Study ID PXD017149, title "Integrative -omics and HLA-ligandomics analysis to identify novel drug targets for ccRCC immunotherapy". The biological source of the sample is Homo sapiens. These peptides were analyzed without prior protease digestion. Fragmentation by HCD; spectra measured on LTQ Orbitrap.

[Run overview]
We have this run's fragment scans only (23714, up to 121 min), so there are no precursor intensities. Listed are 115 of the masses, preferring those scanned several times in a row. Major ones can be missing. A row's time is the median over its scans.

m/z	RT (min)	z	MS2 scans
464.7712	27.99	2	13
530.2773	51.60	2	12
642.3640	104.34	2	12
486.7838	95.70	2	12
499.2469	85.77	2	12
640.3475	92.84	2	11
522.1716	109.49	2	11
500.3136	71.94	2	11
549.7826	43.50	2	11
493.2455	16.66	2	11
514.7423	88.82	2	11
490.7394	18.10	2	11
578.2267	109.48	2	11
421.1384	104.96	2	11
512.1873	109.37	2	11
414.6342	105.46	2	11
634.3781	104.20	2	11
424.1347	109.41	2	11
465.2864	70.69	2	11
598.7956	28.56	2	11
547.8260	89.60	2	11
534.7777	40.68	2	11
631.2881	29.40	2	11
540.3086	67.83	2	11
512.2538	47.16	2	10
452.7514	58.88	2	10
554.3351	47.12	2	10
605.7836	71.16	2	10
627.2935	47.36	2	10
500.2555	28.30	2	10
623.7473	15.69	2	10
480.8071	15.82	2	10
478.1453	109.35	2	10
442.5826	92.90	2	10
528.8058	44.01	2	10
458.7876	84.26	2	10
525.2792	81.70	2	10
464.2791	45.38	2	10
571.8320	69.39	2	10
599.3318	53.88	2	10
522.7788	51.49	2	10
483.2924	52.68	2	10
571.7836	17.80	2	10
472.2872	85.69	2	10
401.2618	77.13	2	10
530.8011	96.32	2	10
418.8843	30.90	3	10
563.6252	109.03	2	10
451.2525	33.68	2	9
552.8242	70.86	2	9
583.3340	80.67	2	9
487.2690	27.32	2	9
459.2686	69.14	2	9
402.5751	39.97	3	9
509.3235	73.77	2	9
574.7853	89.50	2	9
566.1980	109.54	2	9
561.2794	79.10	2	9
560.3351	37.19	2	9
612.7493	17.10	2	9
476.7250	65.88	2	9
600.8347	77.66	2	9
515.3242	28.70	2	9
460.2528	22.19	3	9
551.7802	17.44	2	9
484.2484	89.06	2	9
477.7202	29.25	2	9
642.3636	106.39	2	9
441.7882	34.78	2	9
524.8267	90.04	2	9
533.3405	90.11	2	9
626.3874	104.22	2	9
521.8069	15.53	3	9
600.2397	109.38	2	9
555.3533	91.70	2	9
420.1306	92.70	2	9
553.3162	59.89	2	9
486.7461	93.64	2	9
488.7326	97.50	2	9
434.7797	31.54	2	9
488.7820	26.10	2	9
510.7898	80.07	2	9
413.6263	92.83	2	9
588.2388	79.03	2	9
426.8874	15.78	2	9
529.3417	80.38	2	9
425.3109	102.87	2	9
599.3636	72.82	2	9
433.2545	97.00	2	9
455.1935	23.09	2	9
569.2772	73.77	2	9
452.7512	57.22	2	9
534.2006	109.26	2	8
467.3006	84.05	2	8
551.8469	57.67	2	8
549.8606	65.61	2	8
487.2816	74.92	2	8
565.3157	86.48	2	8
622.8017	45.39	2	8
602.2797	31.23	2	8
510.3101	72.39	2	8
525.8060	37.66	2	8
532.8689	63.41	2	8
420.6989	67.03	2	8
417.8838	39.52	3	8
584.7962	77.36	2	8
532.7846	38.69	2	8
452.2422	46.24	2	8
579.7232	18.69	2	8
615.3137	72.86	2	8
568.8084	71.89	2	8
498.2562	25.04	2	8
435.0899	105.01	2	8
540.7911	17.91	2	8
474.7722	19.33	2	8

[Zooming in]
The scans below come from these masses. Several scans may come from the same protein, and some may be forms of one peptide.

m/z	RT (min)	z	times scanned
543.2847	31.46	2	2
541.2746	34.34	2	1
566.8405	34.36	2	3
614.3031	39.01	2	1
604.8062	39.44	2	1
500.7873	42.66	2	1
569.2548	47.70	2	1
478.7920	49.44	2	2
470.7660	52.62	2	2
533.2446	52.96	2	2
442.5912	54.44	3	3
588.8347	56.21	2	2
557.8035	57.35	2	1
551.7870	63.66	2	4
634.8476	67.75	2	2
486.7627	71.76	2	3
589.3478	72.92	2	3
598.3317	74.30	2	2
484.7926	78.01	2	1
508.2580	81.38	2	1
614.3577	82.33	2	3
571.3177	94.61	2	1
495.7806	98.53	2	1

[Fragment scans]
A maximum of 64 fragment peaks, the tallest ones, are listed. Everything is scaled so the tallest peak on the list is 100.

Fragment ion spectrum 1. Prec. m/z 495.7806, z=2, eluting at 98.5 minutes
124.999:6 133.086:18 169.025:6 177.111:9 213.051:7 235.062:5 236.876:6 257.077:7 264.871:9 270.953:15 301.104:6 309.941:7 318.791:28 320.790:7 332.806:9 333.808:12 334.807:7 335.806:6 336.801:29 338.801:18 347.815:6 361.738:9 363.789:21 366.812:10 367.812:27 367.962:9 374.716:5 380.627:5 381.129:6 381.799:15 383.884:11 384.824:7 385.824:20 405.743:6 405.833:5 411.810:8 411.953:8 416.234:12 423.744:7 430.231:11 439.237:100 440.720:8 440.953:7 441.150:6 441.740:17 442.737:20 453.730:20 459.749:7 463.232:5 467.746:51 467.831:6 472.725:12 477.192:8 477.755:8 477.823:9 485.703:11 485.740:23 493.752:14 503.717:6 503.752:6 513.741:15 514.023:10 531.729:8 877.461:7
Putative peptide: not identified

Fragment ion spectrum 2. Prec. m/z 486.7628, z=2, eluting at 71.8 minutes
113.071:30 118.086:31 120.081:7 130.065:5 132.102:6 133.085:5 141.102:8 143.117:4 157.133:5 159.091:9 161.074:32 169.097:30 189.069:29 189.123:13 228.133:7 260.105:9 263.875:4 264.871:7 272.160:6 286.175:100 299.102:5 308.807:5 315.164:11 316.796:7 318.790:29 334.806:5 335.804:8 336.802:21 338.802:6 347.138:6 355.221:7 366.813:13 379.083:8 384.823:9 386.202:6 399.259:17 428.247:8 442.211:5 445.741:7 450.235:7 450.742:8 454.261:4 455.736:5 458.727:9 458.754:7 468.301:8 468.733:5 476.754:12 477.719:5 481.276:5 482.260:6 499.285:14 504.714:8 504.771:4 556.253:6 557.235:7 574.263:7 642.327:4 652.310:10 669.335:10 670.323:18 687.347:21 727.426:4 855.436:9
Putative peptide: GMASLNLPAV [confident]
Annotated peaks: 118.086 is y1, 141.102 is PA-CO internal, 161.074 is a2, 169.097 is PA internal, 189.069 is b2, 189.123 is y2, 228.133 is LN internal, 260.105 is b3, 272.160 is ASL internal, 286.175 is y3, 315.164 is SLN internal, 347.138 is b4, 386.202 is ASLN internal, 399.259 is y4, 428.247 is SLNL internal, 442.211 is b5-H2O, 556.253 is b6-H2O, 557.235 is b6-NH3, 574.263 is b6, 669.335 is b7-H2O, 670.323 is b7-NH3, 687.347 is b7, 855.436 is b9

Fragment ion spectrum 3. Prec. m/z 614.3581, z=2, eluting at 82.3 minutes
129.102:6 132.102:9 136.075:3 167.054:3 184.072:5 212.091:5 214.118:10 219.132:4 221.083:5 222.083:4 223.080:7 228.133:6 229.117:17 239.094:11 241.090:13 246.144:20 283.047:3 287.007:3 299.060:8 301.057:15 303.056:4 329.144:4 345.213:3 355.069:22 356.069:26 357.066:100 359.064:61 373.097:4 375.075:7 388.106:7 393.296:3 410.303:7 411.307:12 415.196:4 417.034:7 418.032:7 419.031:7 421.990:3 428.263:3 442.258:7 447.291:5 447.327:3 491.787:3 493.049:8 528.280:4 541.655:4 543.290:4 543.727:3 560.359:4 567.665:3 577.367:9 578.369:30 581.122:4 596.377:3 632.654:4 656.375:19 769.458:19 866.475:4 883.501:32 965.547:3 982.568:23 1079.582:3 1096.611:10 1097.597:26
Putative peptide: KLWDIINVNI [confident]
Annotated peaks: 132.102 is y1, 228.133 is y2-H2O, 229.117 is y2-NH3, 246.144 is y2, 345.213 is y3, 415.196 is LWD internal, 428.263 is b3, 442.258 is b7(2+), 491.787 is b8(2+), 528.280 is LWDI internal, 543.290 is b4, 656.375 is b5, 769.458 is b6, 866.475 is b7-NH3, 883.501 is b7, 965.547 is b8-NH3, 982.568 is b8, 1079.582 is b9-NH3, 1096.611 is b9

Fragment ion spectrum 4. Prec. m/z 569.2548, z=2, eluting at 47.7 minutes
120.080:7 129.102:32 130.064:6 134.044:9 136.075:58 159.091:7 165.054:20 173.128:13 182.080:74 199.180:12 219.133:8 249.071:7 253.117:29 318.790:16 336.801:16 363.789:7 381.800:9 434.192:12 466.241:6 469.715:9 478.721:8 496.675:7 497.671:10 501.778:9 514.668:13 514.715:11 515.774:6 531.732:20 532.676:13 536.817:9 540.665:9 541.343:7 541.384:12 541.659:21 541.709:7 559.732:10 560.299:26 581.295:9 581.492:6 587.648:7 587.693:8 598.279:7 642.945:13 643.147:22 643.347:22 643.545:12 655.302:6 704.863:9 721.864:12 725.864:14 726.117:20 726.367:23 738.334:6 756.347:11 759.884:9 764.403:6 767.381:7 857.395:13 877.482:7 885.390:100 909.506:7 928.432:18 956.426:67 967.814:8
Putative peptide: YRFMGTEAY [confident]
Annotated peaks: 120.080 is immonium F, 136.075 is immonium Y, 182.080 is y1, 253.117 is y2, 434.192 is b7-H2O(2+), 469.715 is b8-H2O(2+), 478.721 is b8(2+), 598.279 is b4, 655.302 is b5, 738.334 is b6-H2O, 756.347 is b6, 857.395 is a7, 885.390 is b7, 928.432 is a8, 956.426 is b8

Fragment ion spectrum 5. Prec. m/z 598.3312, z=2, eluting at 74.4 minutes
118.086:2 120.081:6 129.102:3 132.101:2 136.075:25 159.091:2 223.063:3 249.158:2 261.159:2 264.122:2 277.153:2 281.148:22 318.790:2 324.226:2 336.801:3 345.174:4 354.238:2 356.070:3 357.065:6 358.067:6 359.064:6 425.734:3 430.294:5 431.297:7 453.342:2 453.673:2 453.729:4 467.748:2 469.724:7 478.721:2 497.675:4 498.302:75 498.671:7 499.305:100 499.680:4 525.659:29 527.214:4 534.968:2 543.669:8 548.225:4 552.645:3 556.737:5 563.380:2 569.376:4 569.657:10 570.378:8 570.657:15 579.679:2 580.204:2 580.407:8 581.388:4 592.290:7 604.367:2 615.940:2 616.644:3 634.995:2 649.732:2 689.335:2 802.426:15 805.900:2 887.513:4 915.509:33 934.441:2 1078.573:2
Putative peptide: KQMGFPLIYV [confident]
Annotated peaks: 118.086 is y1, 120.081 is immonium F, 136.075 is immonium Y, 281.148 is y2, 324.226 is PLI internal, 345.174 is b6(2+), 592.290 is b5, 604.367 is y5, 689.335 is b6, 802.426 is b7, 887.513 is a8, 915.509 is b8, 1078.573 is b9

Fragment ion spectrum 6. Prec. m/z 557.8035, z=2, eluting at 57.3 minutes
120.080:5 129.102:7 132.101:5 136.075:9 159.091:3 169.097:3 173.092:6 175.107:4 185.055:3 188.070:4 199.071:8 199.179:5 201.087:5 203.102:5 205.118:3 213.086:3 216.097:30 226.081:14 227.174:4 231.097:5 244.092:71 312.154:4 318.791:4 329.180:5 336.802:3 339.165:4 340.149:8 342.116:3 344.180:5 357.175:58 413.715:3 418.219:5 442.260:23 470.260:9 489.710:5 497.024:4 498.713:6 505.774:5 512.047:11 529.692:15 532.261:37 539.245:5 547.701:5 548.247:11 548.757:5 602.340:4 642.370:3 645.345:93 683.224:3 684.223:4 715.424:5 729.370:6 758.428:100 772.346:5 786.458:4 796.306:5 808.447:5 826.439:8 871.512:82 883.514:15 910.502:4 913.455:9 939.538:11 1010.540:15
Putative peptide: NELLLNRGW [confident]
Annotated peaks: 159.091 is immonium W, 199.179 is LL-CO internal, 216.097 is a2, 226.081 is b2-H2O, 227.174 is LL internal, 244.092 is b2, 329.180 is a3, 339.165 is b3-H2O, 340.149 is b3-NH3, 357.175 is b3, 418.219 is y3, 470.260 is b4, 532.261 is y4, 645.345 is y5, 758.428 is y6, 871.512 is y7, 910.502 is b8
Probably co-isolated: TEPALLQRW, 2+, precursor 557.31. Ions: 231.097 is b2, 602.340 is y4, 715.424 is y5, 786.458 is y6, 883.514 is y7

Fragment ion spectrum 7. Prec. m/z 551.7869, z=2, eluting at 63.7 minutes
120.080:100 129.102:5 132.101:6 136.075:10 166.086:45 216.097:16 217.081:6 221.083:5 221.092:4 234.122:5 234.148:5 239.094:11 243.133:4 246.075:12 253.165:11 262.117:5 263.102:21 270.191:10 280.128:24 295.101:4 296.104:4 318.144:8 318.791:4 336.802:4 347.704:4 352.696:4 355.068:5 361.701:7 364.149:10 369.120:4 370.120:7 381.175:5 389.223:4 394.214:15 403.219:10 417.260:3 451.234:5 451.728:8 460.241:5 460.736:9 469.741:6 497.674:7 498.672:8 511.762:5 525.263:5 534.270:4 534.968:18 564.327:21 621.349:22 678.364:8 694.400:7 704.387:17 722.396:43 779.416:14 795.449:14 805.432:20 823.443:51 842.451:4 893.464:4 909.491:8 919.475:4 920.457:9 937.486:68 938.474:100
Putative peptide: IRFFGTTNF [confident]
Annotated peaks: 120.080 is immonium F, 166.086 is y1, 216.097 is TN internal, 253.165 is b2-NH3, 262.117 is y2-H2O, 263.102 is y2-NH3, 270.191 is b2, 280.128 is y2, 352.696 is b6-H2O(2+), 361.701 is b6(2+), 364.149 is y3-NH3, 381.175 is y3, 403.219 is b7-H2O(2+), 417.260 is b3, 460.241 is b8-H2O(2+), 460.736 is b8-NH3(2+), 564.327 is b4, 621.349 is b5, 694.400 is a6, 704.387 is b6-H2O, 722.396 is b6, 795.449 is a7, 805.432 is b7-H2O, 823.443 is b7, 909.491 is a8, 919.475 is b8-H2O, 920.457 is b8-NH3, 937.486 is b8

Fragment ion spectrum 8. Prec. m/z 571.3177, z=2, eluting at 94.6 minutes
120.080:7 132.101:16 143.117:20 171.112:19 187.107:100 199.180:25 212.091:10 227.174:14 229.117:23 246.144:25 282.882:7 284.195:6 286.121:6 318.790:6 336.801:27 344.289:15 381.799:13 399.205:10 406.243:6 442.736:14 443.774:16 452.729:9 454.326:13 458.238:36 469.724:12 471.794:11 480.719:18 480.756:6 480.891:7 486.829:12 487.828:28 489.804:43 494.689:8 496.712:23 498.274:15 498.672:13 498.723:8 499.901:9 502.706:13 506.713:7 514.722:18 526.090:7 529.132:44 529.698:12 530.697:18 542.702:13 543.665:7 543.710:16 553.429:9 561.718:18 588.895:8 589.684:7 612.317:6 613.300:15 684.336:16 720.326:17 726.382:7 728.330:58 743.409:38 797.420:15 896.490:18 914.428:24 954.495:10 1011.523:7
Putative peptide: GLLDPGMLVNI [confident]
Annotated peaks: 132.101 is y1, 143.117 is a2, 171.112 is b2, 229.117 is y2-NH3, 246.144 is y2, 284.195 is b3, 684.336 is b7, 726.382 is y7-NH3, 743.409 is y7, 797.420 is b8, 896.490 is b9, 954.495 is y9-NH3

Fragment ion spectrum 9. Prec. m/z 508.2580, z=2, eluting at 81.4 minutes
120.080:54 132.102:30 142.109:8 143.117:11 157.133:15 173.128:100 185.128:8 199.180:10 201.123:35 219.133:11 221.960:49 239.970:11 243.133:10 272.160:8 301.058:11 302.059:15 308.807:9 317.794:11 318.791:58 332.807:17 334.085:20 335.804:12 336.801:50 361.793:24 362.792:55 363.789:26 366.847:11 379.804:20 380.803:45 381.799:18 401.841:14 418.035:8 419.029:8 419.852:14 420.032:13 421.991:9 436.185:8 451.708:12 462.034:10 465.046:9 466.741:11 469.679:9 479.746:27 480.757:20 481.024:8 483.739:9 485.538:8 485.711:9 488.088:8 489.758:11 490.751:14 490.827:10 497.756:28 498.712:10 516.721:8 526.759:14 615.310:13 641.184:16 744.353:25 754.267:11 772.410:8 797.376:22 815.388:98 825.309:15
Putative peptide: SLAYNTFSI [fairly confident]
Annotated peaks: 120.080 is immonium F, 132.102 is y1, 173.128 is a2, 201.123 is b2, 219.133 is y2, 272.160 is b3, 744.353 is y6, 797.376 is b7, 815.388 is y7

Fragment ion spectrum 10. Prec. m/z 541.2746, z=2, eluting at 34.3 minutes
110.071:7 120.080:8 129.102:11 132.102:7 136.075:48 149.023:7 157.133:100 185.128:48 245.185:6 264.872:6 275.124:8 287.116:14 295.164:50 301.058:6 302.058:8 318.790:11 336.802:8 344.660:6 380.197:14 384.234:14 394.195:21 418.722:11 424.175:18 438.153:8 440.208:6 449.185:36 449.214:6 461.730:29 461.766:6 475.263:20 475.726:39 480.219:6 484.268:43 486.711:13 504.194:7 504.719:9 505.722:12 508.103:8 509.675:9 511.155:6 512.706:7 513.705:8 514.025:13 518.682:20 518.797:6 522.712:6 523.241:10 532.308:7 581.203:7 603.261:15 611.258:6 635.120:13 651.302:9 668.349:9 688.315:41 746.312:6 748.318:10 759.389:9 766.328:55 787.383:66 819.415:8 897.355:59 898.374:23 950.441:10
Putative peptide: ALNDHHVYL [confident]
Annotated peaks: 110.071 is immonium H, 132.102 is y1, 136.075 is immonium Y, 157.133 is a2, 185.128 is b2, 275.124 is HH internal, 295.164 is y2, 344.660 is b6(2+), 394.195 is b7(2+), 440.208 is y7-H2O(2+), 449.214 is y7(2+), 475.726 is b8(2+), 480.219 is LNDH internal, 504.194 is NDHH internal, 668.349 is y5, 688.315 is b6, 759.389 is a7, 787.383 is b7, 950.441 is b8

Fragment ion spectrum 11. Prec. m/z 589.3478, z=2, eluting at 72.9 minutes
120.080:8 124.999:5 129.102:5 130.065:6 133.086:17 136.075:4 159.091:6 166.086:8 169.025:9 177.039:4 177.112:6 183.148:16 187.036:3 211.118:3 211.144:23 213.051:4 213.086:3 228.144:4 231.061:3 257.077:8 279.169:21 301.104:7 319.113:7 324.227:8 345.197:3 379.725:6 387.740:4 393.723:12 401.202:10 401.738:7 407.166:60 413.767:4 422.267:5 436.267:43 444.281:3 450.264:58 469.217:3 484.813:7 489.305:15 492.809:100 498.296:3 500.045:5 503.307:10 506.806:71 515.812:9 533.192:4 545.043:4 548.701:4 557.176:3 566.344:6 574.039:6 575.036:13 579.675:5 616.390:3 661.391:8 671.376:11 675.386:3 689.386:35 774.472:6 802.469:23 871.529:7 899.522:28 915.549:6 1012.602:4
Putative peptide: ARFKWPLLF [confident]
Annotated peaks: 120.080 is immonium F, 159.091 is immonium W, 166.086 is y1, 211.118 is b2-NH3, 228.144 is b2, 279.169 is y2, 324.227 is PLL internal, 345.197 is b5(2+), 393.723 is b6(2+), 450.264 is b7(2+), 489.305 is y4, 498.296 is b8-NH3(2+), 503.307 is b4, 506.806 is b8(2+), 661.391 is a5, 671.376 is b5-H2O, 675.386 is y5, 689.386 is b5, 871.529 is a7, 899.522 is b7, 1012.602 is b8

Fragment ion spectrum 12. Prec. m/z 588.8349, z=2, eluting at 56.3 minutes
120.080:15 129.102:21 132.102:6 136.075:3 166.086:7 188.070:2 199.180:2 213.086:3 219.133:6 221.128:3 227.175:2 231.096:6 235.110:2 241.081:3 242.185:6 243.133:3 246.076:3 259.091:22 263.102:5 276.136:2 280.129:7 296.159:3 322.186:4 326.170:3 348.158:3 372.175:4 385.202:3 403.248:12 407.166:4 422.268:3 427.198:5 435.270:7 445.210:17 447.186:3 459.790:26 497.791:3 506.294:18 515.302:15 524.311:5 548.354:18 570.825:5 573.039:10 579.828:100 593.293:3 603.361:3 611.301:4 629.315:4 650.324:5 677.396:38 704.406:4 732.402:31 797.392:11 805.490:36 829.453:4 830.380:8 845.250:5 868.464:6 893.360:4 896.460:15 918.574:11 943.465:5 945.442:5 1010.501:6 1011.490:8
Putative peptide: EEIKEILRF [confident]
Annotated peaks: 120.080 is immonium F, 166.086 is y1, 199.180 is IL-CO internal, 227.175 is IL internal, 231.096 is a2, 241.081 is b2-H2O, 242.185 is IK internal, 243.133 is EI internal, 259.091 is b2, 322.186 is y2, 372.175 is b3, 403.248 is y6(2+), 435.270 is y3, 459.790 is y7(2+), 506.294 is b8(2+), 515.302 is y8-H2O(2+), 524.311 is y8(2+), 548.354 is y4, 579.828 is precursor-H2O(2+), 611.301 is b5-H2O, 629.315 is b5, 677.396 is y5, 805.490 is y6, 918.574 is y7

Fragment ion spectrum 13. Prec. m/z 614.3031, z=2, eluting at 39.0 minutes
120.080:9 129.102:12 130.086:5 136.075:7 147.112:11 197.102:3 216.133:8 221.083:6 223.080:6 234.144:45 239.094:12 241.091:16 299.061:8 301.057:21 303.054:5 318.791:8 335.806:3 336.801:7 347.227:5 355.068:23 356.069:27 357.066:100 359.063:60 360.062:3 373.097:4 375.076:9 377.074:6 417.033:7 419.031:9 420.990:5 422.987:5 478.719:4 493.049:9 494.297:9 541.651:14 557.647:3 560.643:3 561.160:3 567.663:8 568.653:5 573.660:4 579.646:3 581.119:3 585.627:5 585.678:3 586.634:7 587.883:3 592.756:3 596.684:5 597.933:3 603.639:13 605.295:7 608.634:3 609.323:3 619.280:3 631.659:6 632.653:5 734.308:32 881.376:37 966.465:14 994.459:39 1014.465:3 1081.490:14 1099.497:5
Putative peptide: GRFEEDFISK [confident]
Annotated peaks: 120.080 is immonium F, 129.102 is y1-H2O, 130.086 is y1-NH3, 147.112 is y1, 197.102 is b2-NH3, 216.133 is y2-H2O, 234.144 is y2, 347.227 is y3, 494.297 is y4, 605.295 is precursor-H2O(2+), 609.323 is y5, 619.280 is b5, 734.308 is b6, 881.376 is b7, 966.465 is a8, 994.459 is b8, 1014.465 is y8, 1081.490 is b9

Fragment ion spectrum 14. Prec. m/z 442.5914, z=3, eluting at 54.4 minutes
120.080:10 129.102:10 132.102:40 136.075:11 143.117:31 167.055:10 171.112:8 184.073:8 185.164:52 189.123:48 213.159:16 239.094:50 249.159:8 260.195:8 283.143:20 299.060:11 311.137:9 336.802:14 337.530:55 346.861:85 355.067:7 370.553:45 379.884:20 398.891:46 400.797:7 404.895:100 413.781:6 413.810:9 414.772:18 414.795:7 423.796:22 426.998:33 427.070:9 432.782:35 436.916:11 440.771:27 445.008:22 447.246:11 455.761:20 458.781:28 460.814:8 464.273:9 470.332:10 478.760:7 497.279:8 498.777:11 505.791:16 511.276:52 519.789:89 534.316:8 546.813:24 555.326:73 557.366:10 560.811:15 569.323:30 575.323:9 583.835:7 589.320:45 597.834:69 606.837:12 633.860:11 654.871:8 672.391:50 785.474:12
Putative peptide: RRFRFFQVGL [fairly confident]
Annotated peaks: 120.080 is immonium F, 132.102 is y1, 171.112 is y2-H2O, 189.123 is y2, 436.916 is precursor-NH3(3+), 447.246 is b6-NH3(2+), 455.761 is b6(2+), 511.276 is b7-NH3(2+), 519.789 is b7(2+), 560.811 is b8-NH3(2+), 569.323 is b8(2+), 589.320 is b9-NH3(2+), 597.834 is b9(2+)

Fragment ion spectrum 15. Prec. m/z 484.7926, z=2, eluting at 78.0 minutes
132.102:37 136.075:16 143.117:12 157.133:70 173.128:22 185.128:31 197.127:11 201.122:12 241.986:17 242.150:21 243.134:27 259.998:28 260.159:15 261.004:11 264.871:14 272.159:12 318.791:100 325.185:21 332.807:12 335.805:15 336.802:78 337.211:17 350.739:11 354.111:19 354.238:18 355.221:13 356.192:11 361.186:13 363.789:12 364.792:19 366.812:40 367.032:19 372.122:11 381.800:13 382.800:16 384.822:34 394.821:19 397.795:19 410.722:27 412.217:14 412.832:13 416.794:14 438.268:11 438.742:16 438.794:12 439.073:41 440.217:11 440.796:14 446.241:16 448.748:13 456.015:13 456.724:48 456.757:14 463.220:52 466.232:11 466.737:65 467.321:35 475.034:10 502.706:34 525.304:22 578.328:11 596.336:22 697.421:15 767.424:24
Putative peptide: ALSPINIQL [confident]
Annotated peaks: 132.102 is y1, 157.133 is a2, 185.128 is b2, 242.150 is y2-H2O, 243.134 is y2-NH3, 260.159 is y2, 272.159 is b3, 578.328 is b6-H2O, 596.336 is b6, 697.421 is y6, 767.424 is y7-NH3

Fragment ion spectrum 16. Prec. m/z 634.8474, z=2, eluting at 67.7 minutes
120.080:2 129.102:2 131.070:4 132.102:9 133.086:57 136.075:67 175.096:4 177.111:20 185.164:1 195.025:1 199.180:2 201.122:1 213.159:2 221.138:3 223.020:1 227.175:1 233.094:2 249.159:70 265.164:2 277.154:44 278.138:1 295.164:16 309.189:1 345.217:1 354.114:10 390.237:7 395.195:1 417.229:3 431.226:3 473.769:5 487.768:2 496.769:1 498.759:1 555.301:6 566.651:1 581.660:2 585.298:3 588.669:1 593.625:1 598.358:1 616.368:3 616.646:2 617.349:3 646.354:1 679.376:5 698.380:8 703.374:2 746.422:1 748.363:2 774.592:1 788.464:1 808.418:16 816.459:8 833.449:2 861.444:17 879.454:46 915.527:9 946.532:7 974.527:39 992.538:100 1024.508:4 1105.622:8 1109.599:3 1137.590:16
Putative peptide: YLLAERDLYL [confident]
Annotated peaks: 132.102 is y1, 136.075 is immonium Y, 199.180 is LL-CO internal, 227.175 is LL internal, 249.159 is a2, 277.154 is b2, 295.164 is y2, 390.237 is b3, 431.226 is b7(2+), 487.768 is b8(2+), 496.769 is y8(2+), 679.376 is y5, 746.422 is b6, 808.418 is y6, 833.449 is a7, 861.444 is b7, 879.454 is y7, 946.532 is a8, 974.527 is b8, 992.538 is y8, 1105.622 is y9, 1109.599 is a9, 1137.590 is b9

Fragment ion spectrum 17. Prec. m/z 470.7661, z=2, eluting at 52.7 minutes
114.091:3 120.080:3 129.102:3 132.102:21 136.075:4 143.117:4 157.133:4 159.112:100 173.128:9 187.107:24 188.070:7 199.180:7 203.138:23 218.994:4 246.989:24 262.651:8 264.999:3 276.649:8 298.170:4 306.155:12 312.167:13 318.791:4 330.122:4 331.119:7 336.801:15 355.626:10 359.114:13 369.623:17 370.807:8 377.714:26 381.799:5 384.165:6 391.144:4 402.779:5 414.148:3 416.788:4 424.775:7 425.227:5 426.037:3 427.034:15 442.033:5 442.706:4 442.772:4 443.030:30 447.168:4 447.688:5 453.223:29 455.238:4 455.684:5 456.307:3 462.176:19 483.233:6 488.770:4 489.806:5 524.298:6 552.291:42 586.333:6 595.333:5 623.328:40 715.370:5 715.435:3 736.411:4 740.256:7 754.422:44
Putative peptide: SVPAHFVAL [confident]
Annotated peaks: 114.091 is y1-H2O, 120.080 is immonium F, 132.102 is y1, 159.112 is a2, 187.107 is b2, 203.138 is y2, 306.155 is PAH internal, 377.714 is y7(2+), 453.223 is PAHF internal, 455.238 is AHFV internal, 552.291 is PAHFV internal, 586.333 is y5, 623.328 is PAHFVA internal, 754.422 is y7

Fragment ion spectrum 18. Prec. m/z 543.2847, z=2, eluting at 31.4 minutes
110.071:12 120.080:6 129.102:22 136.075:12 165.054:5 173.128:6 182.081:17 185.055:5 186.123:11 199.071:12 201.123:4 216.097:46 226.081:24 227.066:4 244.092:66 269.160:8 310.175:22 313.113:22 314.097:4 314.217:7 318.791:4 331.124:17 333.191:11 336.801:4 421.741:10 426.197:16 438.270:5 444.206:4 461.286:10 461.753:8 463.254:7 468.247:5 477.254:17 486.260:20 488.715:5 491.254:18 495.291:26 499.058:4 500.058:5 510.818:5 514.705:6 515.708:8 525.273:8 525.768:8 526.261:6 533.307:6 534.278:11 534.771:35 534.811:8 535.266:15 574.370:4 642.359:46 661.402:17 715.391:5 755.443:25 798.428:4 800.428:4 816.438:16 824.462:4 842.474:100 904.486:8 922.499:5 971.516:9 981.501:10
Putative peptide: NESLFGKKY [confident]
Annotated peaks: 120.080 is immonium F, 136.075 is immonium Y, 173.128 is SL-CO internal, 182.081 is y1, 186.123 is GK internal, 201.123 is SL internal, 216.097 is a2, 226.081 is b2-H2O, 227.066 is b2-NH3, 244.092 is b2, 310.175 is y2, 313.113 is b3-H2O, 314.097 is b3-NH3, 314.217 is GKK internal, 331.124 is b3, 333.191 is FGK internal, 421.741 is y7(2+), 426.197 is b4-H2O, 438.270 is y3, 444.206 is b4, 461.286 is FGKK internal, 477.254 is y8-H2O(2+), 486.260 is y8(2+), 495.291 is y4, 534.278 is precursor-H2O(2+), 534.771 is precursor-NH3(2+), 642.359 is y5, 755.443 is y6, 824.462 is y7-H2O, 842.474 is y7, 904.486 is b8, 971.516 is y8

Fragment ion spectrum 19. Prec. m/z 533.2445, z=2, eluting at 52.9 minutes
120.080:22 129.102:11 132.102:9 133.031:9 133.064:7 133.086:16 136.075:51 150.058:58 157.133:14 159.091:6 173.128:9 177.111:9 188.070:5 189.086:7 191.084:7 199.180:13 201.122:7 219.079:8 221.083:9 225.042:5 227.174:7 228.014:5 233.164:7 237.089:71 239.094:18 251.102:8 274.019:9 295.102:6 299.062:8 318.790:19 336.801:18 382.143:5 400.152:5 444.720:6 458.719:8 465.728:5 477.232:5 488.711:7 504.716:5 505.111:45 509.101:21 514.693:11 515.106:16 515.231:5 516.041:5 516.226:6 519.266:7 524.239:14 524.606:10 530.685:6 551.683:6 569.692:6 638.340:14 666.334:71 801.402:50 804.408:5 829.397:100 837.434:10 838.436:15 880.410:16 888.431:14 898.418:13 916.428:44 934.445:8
Putative peptide: ARFSGFYSM [fairly confident]
Annotated peaks: 120.080 is immonium F, 136.075 is immonium Y, 150.058 is y1, 219.079 is y2-H2O, 237.089 is y2, 251.102 is YS internal, 382.143 is y3-H2O, 400.152 is y3, 458.719 is b8(2+), 519.266 is b5, 524.239 is precursor-H2O(2+), 638.340 is a6, 666.334 is b6, 801.402 is a7, 829.397 is b7, 888.431 is a8, 898.418 is b8-H2O, 916.428 is b8

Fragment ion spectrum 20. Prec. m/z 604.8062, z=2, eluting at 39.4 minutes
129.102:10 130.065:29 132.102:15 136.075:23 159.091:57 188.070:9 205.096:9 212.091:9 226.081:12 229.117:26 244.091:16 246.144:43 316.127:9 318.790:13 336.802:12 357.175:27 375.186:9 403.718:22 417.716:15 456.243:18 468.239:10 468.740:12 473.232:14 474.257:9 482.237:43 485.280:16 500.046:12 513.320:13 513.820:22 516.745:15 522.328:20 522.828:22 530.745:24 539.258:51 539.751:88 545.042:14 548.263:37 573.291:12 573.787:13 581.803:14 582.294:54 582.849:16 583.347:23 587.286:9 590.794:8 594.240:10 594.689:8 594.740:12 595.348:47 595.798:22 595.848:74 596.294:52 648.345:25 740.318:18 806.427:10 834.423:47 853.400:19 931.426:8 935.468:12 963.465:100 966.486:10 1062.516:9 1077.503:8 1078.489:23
Putative peptide: ARKEYWENL [confident]
Annotated peaks: 132.102 is y1, 136.075 is immonium Y, 159.091 is immonium W, 226.081 is EN-H2O internal, 229.117 is y2-NH3, 244.091 is EN internal, 246.144 is y2, 316.127 is WE internal, 357.175 is y3-H2O, 375.186 is y3, 417.716 is b6(2+), 473.232 is b7-H2O(2+), 482.237 is b7(2+), 485.280 is b4, 530.745 is b8-NH3(2+), 539.258 is b8(2+), 595.798 is precursor-H2O(2+), 596.294 is precursor-NH3(2+), 648.345 is b5, 806.427 is a6, 834.423 is b6, 935.468 is a7, 963.465 is b7, 1077.503 is b8

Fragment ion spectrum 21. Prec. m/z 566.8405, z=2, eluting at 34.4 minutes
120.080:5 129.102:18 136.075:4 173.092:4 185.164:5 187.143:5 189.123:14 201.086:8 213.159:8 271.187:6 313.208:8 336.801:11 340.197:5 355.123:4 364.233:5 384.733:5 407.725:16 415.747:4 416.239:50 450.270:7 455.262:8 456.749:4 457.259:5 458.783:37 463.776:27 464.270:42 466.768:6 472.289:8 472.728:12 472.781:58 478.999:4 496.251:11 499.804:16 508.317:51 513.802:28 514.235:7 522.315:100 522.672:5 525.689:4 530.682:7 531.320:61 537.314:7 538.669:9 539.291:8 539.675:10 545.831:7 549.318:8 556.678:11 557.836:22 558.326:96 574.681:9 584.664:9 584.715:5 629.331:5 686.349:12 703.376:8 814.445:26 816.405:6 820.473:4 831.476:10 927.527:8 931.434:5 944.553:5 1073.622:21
Putative peptide: RRFWGKIVA [confident]
Annotated peaks: 120.080 is immonium F, 185.164 is IV-CO internal, 189.123 is y2, 213.159 is IV internal, 313.208 is b2, 407.725 is b6-NH3(2+), 416.239 is b6(2+), 463.776 is b7-H2O(2+), 464.270 is b7-NH3(2+), 472.781 is b7(2+), 513.802 is b8-NH3(2+), 522.315 is b8(2+), 557.836 is precursor-H2O(2+), 558.326 is precursor-NH3(2+), 629.331 is b4-NH3, 686.349 is b5-NH3, 703.376 is b5, 814.445 is b6-NH3, 820.473 is y7, 831.476 is b6, 927.527 is b7-NH3, 944.553 is b7

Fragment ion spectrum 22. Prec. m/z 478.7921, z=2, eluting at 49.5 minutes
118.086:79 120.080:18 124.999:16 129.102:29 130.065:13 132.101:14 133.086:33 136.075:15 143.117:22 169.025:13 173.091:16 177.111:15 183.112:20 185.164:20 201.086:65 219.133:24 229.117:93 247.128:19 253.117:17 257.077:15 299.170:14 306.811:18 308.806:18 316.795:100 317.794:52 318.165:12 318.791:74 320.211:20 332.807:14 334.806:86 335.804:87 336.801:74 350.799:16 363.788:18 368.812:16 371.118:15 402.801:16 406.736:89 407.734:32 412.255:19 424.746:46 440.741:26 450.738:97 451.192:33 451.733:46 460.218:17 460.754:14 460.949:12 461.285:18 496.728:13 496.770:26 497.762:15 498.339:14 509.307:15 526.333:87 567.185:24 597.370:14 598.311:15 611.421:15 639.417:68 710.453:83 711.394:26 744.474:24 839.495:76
Putative peptide: KVANIIAEV [leaning]
Annotated peaks: 118.086 is y1, 229.117 is y2-H2O, 247.128 is y2, 299.170 is ANI internal, 318.165 is y3, 320.211 is b6(2+), 412.255 is ANII internal, 498.339 is a5, 509.307 is b5-NH3, 526.333 is b5, 611.421 is a6, 639.417 is b6, 710.453 is b7, 839.495 is b8

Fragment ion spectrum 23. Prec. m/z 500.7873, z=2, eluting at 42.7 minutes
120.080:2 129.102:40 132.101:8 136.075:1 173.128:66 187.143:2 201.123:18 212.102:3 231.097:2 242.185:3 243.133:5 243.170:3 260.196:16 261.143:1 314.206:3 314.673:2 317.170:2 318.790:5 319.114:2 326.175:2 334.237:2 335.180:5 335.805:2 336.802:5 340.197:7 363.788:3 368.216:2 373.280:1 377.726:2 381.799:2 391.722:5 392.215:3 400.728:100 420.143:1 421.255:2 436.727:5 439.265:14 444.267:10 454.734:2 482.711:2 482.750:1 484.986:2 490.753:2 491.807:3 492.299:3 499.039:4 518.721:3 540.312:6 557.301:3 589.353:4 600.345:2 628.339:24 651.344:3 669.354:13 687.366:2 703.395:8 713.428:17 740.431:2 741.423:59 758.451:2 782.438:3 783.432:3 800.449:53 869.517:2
Putative peptide: SLPNKVTEL [confident]
Annotated peaks: 132.101 is y1, 173.128 is a2, 201.123 is b2, 212.102 is PN internal, 231.097 is TE internal, 243.133 is y2-H2O, 261.143 is y2, 340.197 is PNK internal, 391.722 is y7-H2O(2+), 392.215 is y7-NH3(2+), 400.728 is y7(2+), 439.265 is PNKV internal, 540.312 is b5, 589.353 is y5, 669.354 is PNKVTE internal, 703.395 is y6, 740.431 is b7, 782.438 is y7-H2O, 800.449 is y7
Probably co-isolated: GRTELAIKL, 2+, precursor 500.81. Ions: 260.196 is y2, 373.280 is y3, 557.301 is b5, 628.339 is b6, 741.423 is b7, 869.517 is b8

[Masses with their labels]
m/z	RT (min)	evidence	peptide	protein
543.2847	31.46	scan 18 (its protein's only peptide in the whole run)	NESLFGKKY	FHL2 (rests on one peptide)
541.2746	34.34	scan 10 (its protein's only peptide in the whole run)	ALNDHHVYL	ALDOB (rests on one peptide)
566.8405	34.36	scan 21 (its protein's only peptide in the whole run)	RRFWGKIVA	GEM (rests on one peptide)
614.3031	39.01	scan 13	GRFEEDFISK	SNX18
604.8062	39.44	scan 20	ARKEYWENL	BHMT
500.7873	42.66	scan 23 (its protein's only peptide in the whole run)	SLPNKVTEL	AGGF1 (rests on one peptide)
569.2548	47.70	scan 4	YRFMGTEAY	SLC3A1
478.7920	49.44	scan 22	KVANIIAEV (uncertain)	-
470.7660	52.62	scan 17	SVPAHFVAL	C2
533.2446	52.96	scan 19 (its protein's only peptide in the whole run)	ARFSGFYSM	CRIM1 (rests on one peptide)
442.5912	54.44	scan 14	RRFRFFQVGL	C2
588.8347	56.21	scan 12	EEIKEILRF	SLC3A1
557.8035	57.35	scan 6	NELLLNRGW	SLC3A1
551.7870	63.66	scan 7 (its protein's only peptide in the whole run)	IRFFGTTNF	CLIP4 (rests on one peptide)
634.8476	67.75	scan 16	YLLAERDLYL	TGM2
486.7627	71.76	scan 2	GMASLNLPAV	CTNNA1
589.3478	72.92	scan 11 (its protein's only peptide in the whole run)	ARFKWPLLF	MYO7A (rests on one peptide)
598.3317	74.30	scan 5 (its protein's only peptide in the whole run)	KQMGFPLIYV	NPEPPS (rests on one peptide)
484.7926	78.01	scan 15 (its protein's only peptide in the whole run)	ALSPINIQL	WDPCP (rests on one peptide)
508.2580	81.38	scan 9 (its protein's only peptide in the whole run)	SLAYNTFSI	ABL2 (rests on one peptide)
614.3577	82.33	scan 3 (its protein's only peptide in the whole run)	KLWDIINVNI	HSDL1 (rests on one peptide)
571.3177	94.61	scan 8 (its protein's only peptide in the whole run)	GLLDPGMLVNI	NR2C2 (rests on one peptide)
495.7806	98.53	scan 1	unknown	-

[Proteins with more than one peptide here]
- Scans 4, 6 and 12: 3 peptides of Amino acid transporter heavy chain SLC3A1 (SLC3A1, Q07837). These scans cover residues 294-302, 378-386 and 561-569 of its 685 residues.
- Scans 14 and 17: 2 peptides of Complement C2 (C2, P06681). These scans cover residues 612-620 and 687-696 of its 752 residues.